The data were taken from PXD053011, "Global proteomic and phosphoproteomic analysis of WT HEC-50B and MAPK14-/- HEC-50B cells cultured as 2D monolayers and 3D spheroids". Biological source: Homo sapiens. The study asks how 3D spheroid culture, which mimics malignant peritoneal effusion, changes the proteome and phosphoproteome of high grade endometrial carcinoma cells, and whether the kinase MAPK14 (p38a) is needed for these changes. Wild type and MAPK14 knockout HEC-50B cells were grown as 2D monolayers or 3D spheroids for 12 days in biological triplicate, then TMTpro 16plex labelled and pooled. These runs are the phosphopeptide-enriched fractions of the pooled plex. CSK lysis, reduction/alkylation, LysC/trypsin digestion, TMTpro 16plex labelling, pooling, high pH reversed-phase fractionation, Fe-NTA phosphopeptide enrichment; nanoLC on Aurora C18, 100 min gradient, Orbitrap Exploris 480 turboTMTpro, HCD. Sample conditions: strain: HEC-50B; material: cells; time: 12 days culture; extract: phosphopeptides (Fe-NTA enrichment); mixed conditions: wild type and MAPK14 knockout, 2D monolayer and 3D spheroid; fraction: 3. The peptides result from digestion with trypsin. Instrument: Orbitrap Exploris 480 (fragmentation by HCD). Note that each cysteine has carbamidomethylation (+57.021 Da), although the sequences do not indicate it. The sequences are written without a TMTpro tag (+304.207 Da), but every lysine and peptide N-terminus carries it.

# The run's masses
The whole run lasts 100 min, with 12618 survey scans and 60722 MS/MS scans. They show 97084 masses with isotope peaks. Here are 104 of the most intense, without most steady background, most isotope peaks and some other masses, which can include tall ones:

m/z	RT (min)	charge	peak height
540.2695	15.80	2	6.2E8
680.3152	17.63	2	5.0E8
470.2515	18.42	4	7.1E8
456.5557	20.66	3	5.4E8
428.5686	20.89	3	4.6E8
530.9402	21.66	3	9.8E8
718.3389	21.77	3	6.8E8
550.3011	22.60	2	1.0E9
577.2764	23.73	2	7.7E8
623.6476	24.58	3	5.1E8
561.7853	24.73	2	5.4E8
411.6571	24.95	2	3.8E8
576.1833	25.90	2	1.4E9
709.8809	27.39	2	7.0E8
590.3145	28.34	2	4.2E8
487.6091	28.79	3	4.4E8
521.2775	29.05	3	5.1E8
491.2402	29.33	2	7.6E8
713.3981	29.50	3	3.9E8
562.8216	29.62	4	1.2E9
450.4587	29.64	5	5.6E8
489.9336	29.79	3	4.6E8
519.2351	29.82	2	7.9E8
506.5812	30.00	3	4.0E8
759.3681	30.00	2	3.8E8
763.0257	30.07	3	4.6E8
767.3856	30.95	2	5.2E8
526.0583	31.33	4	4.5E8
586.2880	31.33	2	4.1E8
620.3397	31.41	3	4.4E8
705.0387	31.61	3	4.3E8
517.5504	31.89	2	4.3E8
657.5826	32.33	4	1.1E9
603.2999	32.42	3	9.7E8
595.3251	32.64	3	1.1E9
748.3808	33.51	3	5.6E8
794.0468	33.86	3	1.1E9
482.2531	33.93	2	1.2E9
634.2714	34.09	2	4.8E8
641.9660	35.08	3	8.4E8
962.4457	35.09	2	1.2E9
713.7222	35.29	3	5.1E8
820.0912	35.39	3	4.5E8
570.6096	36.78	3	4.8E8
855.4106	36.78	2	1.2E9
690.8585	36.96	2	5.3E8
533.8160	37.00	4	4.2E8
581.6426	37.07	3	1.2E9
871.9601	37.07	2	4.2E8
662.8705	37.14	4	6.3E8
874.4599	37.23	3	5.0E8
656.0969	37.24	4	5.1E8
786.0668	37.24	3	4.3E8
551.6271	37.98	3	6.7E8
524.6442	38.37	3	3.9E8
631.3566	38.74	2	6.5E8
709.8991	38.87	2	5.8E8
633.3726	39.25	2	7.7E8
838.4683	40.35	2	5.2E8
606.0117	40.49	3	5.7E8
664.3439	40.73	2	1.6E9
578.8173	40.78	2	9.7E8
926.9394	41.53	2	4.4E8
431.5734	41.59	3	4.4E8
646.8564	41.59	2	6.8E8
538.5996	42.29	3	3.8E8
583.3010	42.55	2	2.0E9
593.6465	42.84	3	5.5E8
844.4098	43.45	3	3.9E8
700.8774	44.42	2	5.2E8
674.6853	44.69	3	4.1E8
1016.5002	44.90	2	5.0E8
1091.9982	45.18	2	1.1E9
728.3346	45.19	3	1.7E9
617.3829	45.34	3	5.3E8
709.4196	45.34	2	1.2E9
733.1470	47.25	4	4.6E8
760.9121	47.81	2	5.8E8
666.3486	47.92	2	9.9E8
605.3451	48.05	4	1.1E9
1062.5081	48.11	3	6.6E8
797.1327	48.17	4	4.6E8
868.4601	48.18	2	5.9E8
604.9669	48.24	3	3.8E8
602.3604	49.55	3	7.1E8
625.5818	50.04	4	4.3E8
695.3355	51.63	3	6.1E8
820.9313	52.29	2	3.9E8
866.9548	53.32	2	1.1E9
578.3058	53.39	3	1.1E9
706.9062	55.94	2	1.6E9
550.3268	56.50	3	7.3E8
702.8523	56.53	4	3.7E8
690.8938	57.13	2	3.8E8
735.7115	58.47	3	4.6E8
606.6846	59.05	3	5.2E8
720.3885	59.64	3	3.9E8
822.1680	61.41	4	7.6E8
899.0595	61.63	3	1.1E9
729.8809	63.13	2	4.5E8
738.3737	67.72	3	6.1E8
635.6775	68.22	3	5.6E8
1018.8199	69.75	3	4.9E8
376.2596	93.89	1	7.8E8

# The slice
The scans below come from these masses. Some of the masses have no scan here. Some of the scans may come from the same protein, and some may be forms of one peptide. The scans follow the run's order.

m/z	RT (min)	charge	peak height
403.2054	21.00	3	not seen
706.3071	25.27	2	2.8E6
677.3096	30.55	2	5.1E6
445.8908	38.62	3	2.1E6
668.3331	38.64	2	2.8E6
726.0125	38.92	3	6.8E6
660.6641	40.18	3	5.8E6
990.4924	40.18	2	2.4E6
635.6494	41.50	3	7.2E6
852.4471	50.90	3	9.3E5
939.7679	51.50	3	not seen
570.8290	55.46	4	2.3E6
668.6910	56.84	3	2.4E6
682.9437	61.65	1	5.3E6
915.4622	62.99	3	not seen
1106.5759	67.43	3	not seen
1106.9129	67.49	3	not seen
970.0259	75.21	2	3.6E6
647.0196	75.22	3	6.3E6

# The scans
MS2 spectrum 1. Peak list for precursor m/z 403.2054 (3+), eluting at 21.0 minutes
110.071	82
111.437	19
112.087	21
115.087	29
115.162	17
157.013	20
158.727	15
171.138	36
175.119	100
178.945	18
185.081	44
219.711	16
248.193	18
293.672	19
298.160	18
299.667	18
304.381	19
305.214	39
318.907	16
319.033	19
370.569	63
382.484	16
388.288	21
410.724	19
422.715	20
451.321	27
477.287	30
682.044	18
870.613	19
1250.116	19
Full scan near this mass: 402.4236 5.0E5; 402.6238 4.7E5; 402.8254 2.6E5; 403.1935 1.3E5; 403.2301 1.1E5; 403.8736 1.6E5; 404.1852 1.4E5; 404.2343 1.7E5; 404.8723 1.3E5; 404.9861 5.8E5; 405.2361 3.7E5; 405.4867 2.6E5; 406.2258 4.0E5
Peptide: no confident match

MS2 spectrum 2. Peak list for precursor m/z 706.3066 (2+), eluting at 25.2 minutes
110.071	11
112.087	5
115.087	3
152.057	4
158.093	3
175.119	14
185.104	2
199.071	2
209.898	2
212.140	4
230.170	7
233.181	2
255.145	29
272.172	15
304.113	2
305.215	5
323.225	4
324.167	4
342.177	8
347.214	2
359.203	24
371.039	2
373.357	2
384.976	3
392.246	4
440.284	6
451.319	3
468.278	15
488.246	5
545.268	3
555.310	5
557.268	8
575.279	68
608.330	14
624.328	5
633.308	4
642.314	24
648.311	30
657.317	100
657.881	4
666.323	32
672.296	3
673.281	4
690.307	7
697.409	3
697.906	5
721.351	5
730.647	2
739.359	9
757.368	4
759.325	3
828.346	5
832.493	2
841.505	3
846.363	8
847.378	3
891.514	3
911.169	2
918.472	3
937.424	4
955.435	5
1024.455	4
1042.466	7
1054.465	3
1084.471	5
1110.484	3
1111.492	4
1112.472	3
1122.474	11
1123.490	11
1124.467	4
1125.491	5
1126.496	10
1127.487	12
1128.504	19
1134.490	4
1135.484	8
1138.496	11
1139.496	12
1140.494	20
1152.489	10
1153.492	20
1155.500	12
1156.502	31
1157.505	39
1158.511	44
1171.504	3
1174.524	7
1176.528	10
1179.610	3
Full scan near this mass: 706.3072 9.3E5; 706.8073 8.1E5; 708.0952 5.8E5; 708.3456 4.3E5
Peptide: YSS[+79.9663]DSESPR, probability 98%
Assignments: 112.087 -> immonium R-NH3; 158.093 -> y1-NH3; 175.119 -> y1; 255.145 -> y2-NH3; 272.172 -> y2; 304.113 -> int(SES); 305.215 -> intact tag; 342.177 -> y3-NH3; 359.203 -> y3; 440.284 -> a1; 468.278 -> b1; 488.246 -> y4; 555.310 -> b2; 557.268 -> y5-H2O; 575.279 -> y5; 624.328 -> b3-H3PO4; 657.317 -> prec-H3PO4(2+); 672.296 -> y6-H2O; 673.281 -> y6-NH3; 690.307 -> y6; 739.359 -> b4-H3PO4; 759.325 -> y7-H3PO4; 846.363 -> y8-H3PO4; 955.435 -> b6-H3PO4; 1042.466 -> b7-H3PO4

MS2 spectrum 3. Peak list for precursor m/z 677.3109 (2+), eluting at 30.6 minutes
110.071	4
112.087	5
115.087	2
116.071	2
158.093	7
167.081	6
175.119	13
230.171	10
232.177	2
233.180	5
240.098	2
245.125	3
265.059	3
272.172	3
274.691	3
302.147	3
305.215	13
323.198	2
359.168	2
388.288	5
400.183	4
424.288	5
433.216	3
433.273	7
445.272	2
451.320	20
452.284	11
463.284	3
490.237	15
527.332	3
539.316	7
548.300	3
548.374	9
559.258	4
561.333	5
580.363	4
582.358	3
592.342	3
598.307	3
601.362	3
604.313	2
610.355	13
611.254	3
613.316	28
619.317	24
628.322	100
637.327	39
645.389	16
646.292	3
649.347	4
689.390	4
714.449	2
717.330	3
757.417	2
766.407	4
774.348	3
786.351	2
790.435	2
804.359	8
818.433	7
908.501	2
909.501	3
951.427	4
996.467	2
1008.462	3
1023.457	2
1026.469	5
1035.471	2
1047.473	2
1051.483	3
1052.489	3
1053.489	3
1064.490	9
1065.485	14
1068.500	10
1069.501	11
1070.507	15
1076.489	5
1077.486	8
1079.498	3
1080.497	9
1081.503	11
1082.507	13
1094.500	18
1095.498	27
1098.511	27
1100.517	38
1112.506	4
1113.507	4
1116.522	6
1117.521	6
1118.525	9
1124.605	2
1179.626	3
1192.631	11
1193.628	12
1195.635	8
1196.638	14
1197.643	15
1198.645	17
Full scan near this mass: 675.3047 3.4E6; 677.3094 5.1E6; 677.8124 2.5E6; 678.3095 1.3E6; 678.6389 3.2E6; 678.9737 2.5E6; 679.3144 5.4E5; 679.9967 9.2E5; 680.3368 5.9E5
Peptide: FSASS[+79.9663]GGGGSR, probability 85% or FSAS[+79.9663]SGGGGSR, probability 10%
Assignments, assuming the first: 112.087 -> immonium R-NH3; 158.093 -> y1-NH3; 175.119 -> y1; 245.125 -> y2-NH3; 302.147 -> y3-NH3; 305.215 -> intact tag; 359.168 -> y4-NH3; 424.288 -> a1; 433.216 -> y5; 452.284 -> b1; 490.237 -> y6; 539.316 -> b2; 559.258 -> y7-H3PO4; 582.358 -> a3; 592.342 -> b3-H2O; 610.355 -> b3; 628.322 -> prec-H3PO4(2+); 646.292 -> y8-H3PO4; 717.330 -> y9-H3PO4; 766.407 -> b5-H3PO4; 804.359 -> y10-H3PO4

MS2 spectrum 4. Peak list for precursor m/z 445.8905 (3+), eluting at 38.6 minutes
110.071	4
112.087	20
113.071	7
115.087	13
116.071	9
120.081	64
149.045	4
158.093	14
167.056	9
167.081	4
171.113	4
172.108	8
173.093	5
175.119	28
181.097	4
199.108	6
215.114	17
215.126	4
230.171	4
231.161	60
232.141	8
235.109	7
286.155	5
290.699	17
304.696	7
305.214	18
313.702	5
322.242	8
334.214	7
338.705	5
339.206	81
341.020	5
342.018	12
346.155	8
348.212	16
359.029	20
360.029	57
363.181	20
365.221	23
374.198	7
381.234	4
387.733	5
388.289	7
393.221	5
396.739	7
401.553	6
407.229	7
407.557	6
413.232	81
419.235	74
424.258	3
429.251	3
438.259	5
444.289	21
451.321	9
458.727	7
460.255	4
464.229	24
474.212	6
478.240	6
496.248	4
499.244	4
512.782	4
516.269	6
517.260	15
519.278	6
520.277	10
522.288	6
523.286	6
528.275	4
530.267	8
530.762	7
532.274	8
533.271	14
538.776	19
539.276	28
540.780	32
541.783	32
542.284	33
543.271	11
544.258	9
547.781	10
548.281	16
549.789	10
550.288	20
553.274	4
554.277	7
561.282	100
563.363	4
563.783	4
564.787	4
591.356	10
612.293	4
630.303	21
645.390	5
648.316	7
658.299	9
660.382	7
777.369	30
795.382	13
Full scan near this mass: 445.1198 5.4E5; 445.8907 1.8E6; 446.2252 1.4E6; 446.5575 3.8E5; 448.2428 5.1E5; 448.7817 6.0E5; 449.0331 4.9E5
Peptide: RFS[+79.9663]PTMGR, probability 99%
Assignments: 112.087 -> immonium R-NH3; 120.081 -> immonium F; 158.093 -> y1-NH3; 171.113 -> int(PT-CO); 175.119 -> y1; 181.097 -> int(PT-H2O); 199.108 -> int(PT); 215.114 -> y2-NH3; 231.161 -> b1(2+); 232.141 -> y2; 304.696 -> b2(2+); 305.214 -> intact tag; 339.206 -> b3-H3PO4(2+); 346.155 -> y3-NH3; 363.181 -> y3; 387.733 -> b4-H3PO4(2+); 413.232 -> prec-H3PO4(3+); 438.259 -> b5-H3PO4(2+); 464.229 -> y4; 478.240 -> b5-H2O(2+); 543.271 -> y5-H2O; 544.258 -> y5-NH3; 561.282 -> y5; 591.356 -> b2-NH3; 630.303 -> y6-H3PO4; 777.369 -> y7-H3PO4

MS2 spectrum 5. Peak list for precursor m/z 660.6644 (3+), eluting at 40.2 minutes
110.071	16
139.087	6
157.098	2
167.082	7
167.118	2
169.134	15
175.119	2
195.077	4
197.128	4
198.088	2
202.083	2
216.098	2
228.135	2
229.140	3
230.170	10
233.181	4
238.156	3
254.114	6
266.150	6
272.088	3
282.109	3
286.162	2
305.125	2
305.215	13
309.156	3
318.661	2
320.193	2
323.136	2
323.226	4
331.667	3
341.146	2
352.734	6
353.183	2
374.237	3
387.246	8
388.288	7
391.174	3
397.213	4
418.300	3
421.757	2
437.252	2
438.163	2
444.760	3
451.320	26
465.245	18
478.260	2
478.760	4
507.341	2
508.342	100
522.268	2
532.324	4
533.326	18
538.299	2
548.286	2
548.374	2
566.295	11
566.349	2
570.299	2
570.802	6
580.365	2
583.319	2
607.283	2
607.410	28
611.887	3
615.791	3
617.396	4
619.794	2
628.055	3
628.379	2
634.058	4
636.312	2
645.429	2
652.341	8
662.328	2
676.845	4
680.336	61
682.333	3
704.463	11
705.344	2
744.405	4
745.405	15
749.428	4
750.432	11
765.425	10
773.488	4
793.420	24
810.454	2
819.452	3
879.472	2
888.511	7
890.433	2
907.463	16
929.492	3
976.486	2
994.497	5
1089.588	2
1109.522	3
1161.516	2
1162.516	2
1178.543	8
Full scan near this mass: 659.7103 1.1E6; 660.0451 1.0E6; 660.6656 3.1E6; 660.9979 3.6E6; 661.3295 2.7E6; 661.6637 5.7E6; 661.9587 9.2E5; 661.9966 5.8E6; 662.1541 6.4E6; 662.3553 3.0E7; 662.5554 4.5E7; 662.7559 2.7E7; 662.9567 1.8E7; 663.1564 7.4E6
Peptide: CTNINSDS[+79.9663]PVGK, probability 99%
Assignments: 157.098 -> int(VG); 169.134 -> int(PV-CO); 197.128 -> int(PV); 198.088 -> int(TN-H2O); 202.083 -> int(NS); 216.098 -> int(TN); 228.135 -> int(NI); 305.215 -> intact tag; 352.734 -> y4(2+); 387.246 -> y5-H3PO4(2+); 437.252 -> a1; 444.760 -> y6-H3PO4(2+); 451.320 -> y1; 465.245 -> b1; 508.342 -> y2; 538.299 -> a2; 548.286 -> b2-H2O; 566.295 -> b2; 607.410 -> y3; 652.341 -> a3; 662.328 -> b3-H2O; 680.336 -> b3; 704.463 -> y4; 765.425 -> a4; 773.488 -> y5-H3PO4; 793.420 -> b4; 879.472 -> a5; 888.511 -> y6-H3PO4; 890.433 -> b5-NH3; 907.463 -> b5; 976.486 -> b6-H2O; 994.497 -> b6; 1089.588 -> y8-H3PO4; 1109.522 -> b7; 1178.543 -> b8-H3PO4

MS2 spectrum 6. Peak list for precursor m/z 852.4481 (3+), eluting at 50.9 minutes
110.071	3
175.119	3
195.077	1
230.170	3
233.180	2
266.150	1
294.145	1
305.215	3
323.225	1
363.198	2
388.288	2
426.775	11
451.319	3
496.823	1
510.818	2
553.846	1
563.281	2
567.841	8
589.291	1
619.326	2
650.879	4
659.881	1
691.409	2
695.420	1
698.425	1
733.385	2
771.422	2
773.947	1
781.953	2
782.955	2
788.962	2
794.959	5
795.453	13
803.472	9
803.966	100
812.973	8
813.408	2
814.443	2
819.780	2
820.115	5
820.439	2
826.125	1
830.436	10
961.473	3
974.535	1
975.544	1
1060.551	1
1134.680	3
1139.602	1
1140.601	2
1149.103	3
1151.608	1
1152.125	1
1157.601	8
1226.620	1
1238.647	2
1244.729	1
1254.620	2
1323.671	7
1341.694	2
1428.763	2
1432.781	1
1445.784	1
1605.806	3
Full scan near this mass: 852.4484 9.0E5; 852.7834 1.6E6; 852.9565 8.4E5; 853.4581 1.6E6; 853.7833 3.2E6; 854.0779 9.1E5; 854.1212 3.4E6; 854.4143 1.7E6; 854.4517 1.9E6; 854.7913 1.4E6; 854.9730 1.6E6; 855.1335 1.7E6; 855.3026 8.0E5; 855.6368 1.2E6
Peptide: KDPANPS[+79.9663]PVMPGIATSER, probability 99%
Assignments: 175.119 -> y1; 305.215 -> intact tag; 426.775 -> b2(2+); 510.818 -> b4(2+); 563.281 -> y5; 567.841 -> b5(2+); 650.879 -> b7-H3PO4(2+); 733.385 -> y7; 813.408 -> y8-NH3; 819.780 -> prec-H3PO4(3+); 820.115 -> prec-H3PO4(3+) isotope; 830.436 -> y8; 961.473 -> y9; 1060.551 -> y10; 1134.680 -> b5; 1139.602 -> y11-H2O; 1157.601 -> y11; 1226.620 -> y12-H3PO4; 1323.671 -> y13-H3PO4; 1605.806 -> y16-H3PO4

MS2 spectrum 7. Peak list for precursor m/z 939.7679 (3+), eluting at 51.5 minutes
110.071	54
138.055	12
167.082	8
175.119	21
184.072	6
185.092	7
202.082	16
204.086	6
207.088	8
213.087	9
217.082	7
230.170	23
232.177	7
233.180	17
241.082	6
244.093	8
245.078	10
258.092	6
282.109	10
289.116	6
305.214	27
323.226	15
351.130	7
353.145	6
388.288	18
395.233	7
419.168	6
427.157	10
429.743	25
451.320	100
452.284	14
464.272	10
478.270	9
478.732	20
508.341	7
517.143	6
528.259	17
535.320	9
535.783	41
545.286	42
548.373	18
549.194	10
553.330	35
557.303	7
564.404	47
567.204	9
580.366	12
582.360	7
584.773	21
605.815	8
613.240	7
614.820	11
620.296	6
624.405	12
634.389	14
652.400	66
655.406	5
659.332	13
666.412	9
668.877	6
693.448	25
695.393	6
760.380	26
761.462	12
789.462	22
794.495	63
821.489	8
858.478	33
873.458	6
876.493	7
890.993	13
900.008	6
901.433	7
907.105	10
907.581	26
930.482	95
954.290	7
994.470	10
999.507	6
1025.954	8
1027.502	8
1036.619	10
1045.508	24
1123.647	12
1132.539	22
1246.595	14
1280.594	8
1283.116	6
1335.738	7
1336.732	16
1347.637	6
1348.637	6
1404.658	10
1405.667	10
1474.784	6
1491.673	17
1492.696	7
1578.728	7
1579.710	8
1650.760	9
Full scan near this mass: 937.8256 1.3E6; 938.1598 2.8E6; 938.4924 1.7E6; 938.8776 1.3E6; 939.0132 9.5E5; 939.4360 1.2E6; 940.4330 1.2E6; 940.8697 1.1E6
Peptide: FTVHS[+79.9663]PDASSGTNSN[+0.9840]GITNPCIR, probability 90%
Assignments: 110.071 -> immonium H; 175.119 -> y1; 184.072 -> int(NS-H2O); 185.092 -> int(PD-CO); 202.082 -> int(NS); 213.087 -> int(PD); 258.092 -> int(PC); 305.214 -> intact tag; 395.233 -> b4(2+); 429.743 -> b5-H3PO4(2+); 452.284 -> b1; 478.270 -> b6-H3PO4(2+); 478.732 -> b5(2+); 517.143 -> int(HS[+79.9663]PD); 528.259 -> y4-NH3; 535.320 -> b2-H2O; 535.783 -> b7-H3PO4(2+); 545.286 -> y4; 553.330 -> b2; 584.773 -> b7(2+); 614.820 -> b9-H3PO4(2+); 620.296 -> b8(2+); 624.405 -> a3; 634.389 -> b3-H2O; 652.400 -> b3; 659.332 -> y5; 760.380 -> y6; 761.462 -> a4; 789.462 -> b4; 858.478 -> b5-H3PO4; 873.458 -> y7; 907.105 -> prec-H3PO4(3+); 930.482 -> y8; 1027.502 -> y9-H2O; 1045.508 -> y9; 1132.539 -> y10; 1246.595 -> y11; 1347.637 -> y12; 1348.637 -> y12 isotope; 1404.658 -> y13; 1405.667 -> y13 isotope; 1491.673 -> y14; 1578.728 -> y15

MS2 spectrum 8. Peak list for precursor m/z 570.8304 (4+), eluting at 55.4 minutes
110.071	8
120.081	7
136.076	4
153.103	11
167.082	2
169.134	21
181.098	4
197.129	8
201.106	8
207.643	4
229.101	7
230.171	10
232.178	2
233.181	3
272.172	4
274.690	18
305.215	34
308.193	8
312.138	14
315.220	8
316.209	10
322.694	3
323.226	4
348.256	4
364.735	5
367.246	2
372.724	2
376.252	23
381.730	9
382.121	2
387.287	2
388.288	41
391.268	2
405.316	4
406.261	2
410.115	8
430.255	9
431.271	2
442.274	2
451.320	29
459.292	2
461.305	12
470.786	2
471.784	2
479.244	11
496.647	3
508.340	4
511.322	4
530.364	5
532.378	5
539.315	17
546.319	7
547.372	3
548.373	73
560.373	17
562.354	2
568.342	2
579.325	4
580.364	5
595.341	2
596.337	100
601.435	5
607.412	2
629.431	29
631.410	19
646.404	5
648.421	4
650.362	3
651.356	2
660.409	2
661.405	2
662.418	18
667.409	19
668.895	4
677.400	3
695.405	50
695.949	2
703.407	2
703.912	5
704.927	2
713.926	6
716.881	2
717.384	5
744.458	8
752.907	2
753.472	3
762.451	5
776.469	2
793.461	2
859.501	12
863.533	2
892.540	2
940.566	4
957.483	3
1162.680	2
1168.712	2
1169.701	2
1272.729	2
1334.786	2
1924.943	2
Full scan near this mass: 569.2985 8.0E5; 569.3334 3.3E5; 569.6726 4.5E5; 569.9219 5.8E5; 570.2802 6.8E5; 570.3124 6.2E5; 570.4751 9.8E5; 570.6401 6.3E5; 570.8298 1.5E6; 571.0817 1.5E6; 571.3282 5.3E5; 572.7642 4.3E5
Peptide: AYGVPVKPMT[+79.9663]PK, probability 99%
Assignments: 136.076 -> immonium Y; 169.134 -> int(VP-CO); 197.129 -> int(VP); 201.106 -> int(PM-CO); 229.101 -> int(PM); 274.690 -> y2(2+); 305.215 -> intact tag; 316.209 -> y3-H3PO4(2+); 348.256 -> a1; 376.252 -> b1; 381.730 -> y4-H3PO4(2+); 410.115 -> int(PMT[+79.9663]); 430.255 -> y5-H3PO4(2+); 451.320 -> y1; 479.244 -> y5(2+); 511.322 -> a2; 530.364 -> y2-H2O; 532.378 -> int(VK); 539.315 -> b2; 548.373 -> y2; 568.342 -> a3; 596.337 -> b3; 629.431 -> int(PVK); 631.410 -> y3-H3PO4; 646.404 -> y6-H3PO4(2+); 661.405 -> int(KPM); 662.418 -> b7(2+); 667.409 -> a4; 677.400 -> b4-H2O; 695.405 -> b4; 762.451 -> y4-H3PO4; 776.469 -> b9(2+); 793.461 -> y8(2+); 859.501 -> y5-H3PO4; 957.483 -> y5

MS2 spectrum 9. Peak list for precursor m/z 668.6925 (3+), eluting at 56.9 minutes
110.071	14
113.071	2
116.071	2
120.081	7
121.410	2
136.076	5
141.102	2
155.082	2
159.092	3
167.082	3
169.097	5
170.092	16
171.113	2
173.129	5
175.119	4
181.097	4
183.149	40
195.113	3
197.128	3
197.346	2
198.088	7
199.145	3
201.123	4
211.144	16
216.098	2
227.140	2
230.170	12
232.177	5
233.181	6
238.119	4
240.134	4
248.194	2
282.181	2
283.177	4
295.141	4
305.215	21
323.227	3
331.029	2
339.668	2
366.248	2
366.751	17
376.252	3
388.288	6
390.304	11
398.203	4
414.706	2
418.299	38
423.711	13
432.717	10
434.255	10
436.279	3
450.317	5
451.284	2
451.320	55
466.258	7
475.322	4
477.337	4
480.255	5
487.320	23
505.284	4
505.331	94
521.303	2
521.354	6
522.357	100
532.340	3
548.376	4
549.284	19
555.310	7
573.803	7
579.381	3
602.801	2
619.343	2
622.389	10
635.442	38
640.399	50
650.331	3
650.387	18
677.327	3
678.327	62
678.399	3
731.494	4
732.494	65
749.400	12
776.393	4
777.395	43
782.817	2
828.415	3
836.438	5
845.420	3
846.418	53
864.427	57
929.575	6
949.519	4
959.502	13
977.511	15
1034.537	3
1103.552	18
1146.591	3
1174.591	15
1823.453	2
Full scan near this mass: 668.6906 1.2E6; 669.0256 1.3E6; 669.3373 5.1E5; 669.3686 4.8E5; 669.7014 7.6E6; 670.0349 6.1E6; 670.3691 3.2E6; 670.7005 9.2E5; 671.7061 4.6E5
Peptide: EDEVSIGS[+79.9663]APLAK, probability 99%
Assignments: 141.102 -> int(AP-CO); 169.097 -> int(AP); 171.113 -> int(IG); 173.129 -> int(SI-CO); 183.149 -> int(PL-CO); 201.123 -> int(SI); 211.144 -> int(PL); 282.181 -> int(APL); 305.215 -> intact tag; 366.751 -> y4(2+); 434.255 -> b1; 451.320 -> y1; 505.331 -> y2-NH3; 522.357 -> y2; 549.284 -> b2; 635.442 -> y3; 650.331 -> a3; 678.327 -> b3; 732.494 -> y4; 749.400 -> a4; 777.395 -> b4; 836.438 -> a5; 846.418 -> b5-H2O; 864.427 -> b5; 929.575 -> y7-H3PO4; 949.519 -> a6; 959.502 -> b6-H2O; 977.511 -> b6; 1034.537 -> b7; 1103.552 -> b8-H3PO4; 1174.591 -> b9-H3PO4

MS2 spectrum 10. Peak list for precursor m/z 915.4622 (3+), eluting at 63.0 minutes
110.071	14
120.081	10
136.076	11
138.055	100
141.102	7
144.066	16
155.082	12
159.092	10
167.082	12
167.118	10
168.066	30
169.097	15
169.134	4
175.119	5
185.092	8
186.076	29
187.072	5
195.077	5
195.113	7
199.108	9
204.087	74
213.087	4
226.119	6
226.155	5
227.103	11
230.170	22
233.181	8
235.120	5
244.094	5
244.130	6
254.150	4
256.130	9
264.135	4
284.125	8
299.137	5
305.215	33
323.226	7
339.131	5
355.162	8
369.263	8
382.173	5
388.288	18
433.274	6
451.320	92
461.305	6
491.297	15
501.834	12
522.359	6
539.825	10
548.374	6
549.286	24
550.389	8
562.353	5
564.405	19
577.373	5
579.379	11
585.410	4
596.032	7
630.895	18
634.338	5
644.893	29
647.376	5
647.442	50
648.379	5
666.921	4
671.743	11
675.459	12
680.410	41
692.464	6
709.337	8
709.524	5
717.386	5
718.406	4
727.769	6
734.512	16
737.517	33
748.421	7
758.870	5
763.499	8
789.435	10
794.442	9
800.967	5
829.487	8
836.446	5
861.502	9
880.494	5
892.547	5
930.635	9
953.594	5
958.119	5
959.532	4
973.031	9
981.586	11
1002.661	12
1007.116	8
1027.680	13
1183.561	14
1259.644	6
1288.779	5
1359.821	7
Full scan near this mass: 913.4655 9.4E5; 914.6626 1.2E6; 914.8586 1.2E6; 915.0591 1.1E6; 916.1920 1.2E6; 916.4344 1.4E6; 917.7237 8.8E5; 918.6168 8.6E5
Peptide: none found

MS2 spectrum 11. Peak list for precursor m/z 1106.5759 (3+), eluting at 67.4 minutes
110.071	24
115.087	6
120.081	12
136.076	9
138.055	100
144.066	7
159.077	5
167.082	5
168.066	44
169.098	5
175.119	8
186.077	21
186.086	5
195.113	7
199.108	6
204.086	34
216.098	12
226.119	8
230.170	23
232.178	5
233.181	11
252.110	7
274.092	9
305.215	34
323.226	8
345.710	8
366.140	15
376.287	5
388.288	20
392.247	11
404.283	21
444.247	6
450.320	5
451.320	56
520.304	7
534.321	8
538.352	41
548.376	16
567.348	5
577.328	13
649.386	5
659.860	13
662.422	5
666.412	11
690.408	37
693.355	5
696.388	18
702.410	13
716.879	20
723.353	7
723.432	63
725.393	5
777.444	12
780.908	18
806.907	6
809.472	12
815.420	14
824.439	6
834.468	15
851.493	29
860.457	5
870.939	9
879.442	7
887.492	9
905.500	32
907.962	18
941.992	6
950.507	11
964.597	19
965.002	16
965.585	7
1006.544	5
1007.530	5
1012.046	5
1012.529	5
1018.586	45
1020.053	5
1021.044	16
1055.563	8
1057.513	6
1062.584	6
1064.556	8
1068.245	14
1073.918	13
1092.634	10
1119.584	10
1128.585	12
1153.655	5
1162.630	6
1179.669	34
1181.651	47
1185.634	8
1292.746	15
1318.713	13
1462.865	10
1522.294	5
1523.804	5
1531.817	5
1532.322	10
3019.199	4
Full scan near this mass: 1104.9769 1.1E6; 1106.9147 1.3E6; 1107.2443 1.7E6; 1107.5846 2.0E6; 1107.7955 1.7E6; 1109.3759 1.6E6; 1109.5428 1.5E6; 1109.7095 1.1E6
Peptide: SQGLSQLYHNQS[+79.9663]QGLLSQLQGQSK, probability 99%
Assignments: 110.071 -> immonium H; 136.076 -> immonium Y; 186.086 -> int(QG); 216.098 -> int(SQ); 252.110 -> int(HN); 305.215 -> intact tag; 392.247 -> b1; 451.320 -> y1; 520.304 -> b2; 538.352 -> y2; 577.328 -> b3; 649.386 -> y3-NH3; 659.860 -> b9(2+); 666.412 -> y3; 690.408 -> b4; 716.879 -> b10(2+); 723.432 -> y4; 777.444 -> b5; 780.908 -> b11(2+); 815.420 -> b12-H3PO4(2+); 834.468 -> y5-NH3; 851.493 -> y5; 870.939 -> y13-NH3(2+); 879.442 -> b13-H3PO4(2+); 887.492 -> b6-H2O; 905.500 -> b6; 907.962 -> b14-H3PO4(2+); 1018.586 -> b7; 1020.053 -> y16-H3PO4(2+); 1021.044 -> b16-H3PO4(2+); 1064.556 -> b17-H3PO4(2+); 1073.918 -> prec-H3PO4(3+); 1092.634 -> y7; 1128.585 -> b18-H3PO4(2+); 1153.655 -> a8; 1162.630 -> y8-NH3; 1179.669 -> y8; 1181.651 -> b8; 1292.746 -> y9; 1318.713 -> b9; 1462.865 -> y11

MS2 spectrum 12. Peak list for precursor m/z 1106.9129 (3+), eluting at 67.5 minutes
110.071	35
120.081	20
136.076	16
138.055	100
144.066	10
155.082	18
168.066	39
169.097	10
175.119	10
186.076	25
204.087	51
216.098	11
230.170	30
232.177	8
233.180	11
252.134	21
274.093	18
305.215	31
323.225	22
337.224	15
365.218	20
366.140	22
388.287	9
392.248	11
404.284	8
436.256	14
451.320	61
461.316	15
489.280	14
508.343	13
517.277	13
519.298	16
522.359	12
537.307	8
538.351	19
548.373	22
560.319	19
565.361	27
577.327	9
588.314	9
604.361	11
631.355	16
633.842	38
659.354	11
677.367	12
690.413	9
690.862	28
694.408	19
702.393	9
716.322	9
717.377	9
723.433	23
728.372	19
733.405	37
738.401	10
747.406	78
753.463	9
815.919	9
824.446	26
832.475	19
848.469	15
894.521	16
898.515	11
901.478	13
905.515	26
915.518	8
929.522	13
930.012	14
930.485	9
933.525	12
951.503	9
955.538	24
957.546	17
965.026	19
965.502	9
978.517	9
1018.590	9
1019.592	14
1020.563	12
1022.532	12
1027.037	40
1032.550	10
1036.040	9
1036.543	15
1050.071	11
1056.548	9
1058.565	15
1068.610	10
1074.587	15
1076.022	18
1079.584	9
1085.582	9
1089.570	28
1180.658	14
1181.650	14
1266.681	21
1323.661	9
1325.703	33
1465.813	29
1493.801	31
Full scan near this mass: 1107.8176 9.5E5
Peptide: SQGLSQLYHNQSQGLLS[+79.9663]QLQGQSK isolated at M+1, probability 45% or SQGLSQLYHN[+0.9840]QS[+79.9663]QGLLSQLQGQSK, probability 10% or SQGLSQLYHNQS[+79.9663]QGLLSQLQGQSK isolated at M+1, probability 10%
Assignments, assuming the first: 110.071 -> immonium H; 136.076 -> immonium Y; 305.215 -> intact tag; 392.248 -> b1; 451.320 -> y1; 538.351 -> y2; 577.327 -> b3; 690.413 -> b4; 723.433 -> y4; 815.919 -> b12-NH3(2+); 1018.590 -> b7; 1019.592 -> b7 isotope; 1181.650 -> b8

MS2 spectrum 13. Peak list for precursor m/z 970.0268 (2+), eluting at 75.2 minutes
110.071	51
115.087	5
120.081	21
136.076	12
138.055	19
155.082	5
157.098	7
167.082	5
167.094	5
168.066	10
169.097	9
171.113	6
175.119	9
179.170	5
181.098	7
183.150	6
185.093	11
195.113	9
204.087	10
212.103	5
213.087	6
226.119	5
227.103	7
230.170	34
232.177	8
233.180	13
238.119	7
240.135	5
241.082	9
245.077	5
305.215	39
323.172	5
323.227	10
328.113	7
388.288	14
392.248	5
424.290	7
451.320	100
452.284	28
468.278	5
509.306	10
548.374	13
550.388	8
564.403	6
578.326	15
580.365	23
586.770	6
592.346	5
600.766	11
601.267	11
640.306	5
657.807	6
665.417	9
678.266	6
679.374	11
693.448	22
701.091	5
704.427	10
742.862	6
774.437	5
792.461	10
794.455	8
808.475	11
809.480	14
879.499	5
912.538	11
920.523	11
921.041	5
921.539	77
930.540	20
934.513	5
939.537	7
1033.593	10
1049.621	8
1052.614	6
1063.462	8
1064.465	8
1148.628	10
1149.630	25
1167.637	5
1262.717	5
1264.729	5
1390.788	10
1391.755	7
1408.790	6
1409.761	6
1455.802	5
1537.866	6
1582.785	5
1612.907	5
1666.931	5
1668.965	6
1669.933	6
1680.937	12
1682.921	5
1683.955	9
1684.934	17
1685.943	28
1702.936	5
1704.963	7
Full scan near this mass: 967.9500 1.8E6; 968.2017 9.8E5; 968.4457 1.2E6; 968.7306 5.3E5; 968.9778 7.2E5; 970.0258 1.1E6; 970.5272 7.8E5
Peptide: FGS[+79.9663]TLQLDLEK, probability 95% or FGST[+79.9663]LQLDLEK, probability 5%
Assignments, assuming the first: 120.081 -> immonium F; 305.215 -> intact tag; 424.290 -> a1; 451.320 -> y1; 452.284 -> b1; 509.306 -> b2; 578.326 -> b3-H3PO4; 580.365 -> y2; 679.374 -> b4-H3PO4; 693.448 -> y3; 792.461 -> b5-H3PO4; 808.475 -> y4; 920.523 -> b6-H3PO4; 921.041 -> prec-H3PO4(2+); 1033.593 -> b7-H3PO4; 1049.621 -> y6; 1148.628 -> b8-H3PO4

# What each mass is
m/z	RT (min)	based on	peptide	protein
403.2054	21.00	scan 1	unlabelled	-
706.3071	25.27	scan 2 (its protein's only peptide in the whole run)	YSS[+79.9663]DSESPR	NGRN (rests on one peptide)
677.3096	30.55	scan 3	FSASS[+79.9663]GGGGSR (site uncertain)	EIF4G2
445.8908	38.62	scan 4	RFS[+79.9663]PTMGR	EIF4G2
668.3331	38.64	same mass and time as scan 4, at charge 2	RFS[+79.9663]PTMGR	EIF4G2
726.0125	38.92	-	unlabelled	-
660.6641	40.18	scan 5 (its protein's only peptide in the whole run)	CTNINSDS[+79.9663]PVGK	BORA (rests on one peptide)
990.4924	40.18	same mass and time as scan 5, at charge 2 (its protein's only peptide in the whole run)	CTNINSDS[+79.9663]PVGK	BORA (rests on one peptide)
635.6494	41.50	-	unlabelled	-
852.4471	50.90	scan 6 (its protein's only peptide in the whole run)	KDPANPS[+79.9663]PVMPGIATSER	USP54 (rests on one peptide)
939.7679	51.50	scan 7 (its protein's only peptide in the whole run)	FTVHS[+79.9663]PDASSGTNSN[+0.9840]GITNPCIR	BORA (rests on one peptide)
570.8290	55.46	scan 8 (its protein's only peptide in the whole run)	AYGVPVKPMT[+79.9663]PK	CDK10 (rests on one peptide)
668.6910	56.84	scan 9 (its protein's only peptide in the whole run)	EDEVSIGS[+79.9663]APLAK	VPS13B (rests on one peptide)
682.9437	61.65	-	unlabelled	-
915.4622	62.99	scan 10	unlabelled	-
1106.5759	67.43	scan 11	SQGLSQLYHNQS[+79.9663]QGLLSQLQGQSK	EIF4G2
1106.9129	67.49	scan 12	SQGLSQLYHNQSQGLLS[+79.9663]QLQGQSK isolated at M+1 (only a guess)	EIF4G2, if the peptide is right
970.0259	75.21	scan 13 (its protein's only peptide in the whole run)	FGS[+79.9663]TLQLDLEK (site uncertain)	R3HCC1 (rests on one peptide)
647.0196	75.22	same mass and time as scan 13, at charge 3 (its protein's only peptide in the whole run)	FGS[+79.9663]TLQLDLEK (site uncertain)	R3HCC1 (rests on one peptide)

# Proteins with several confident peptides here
- Scans 3, 4 and 11: 3 peptides of Eukaryotic translation initiation factor 4 gamma 2 (EIF4G2, P78344). These scans cover residues 13-23, 393-400 and 432-455 of its 907 residues. Scan 12 may belong here too.
- Scans 5 and 7: 2 peptides of Protein aurora borealis (BORA, Q6PGQ7). These scans cover residues 130-141 and 295-317 of its 559 residues.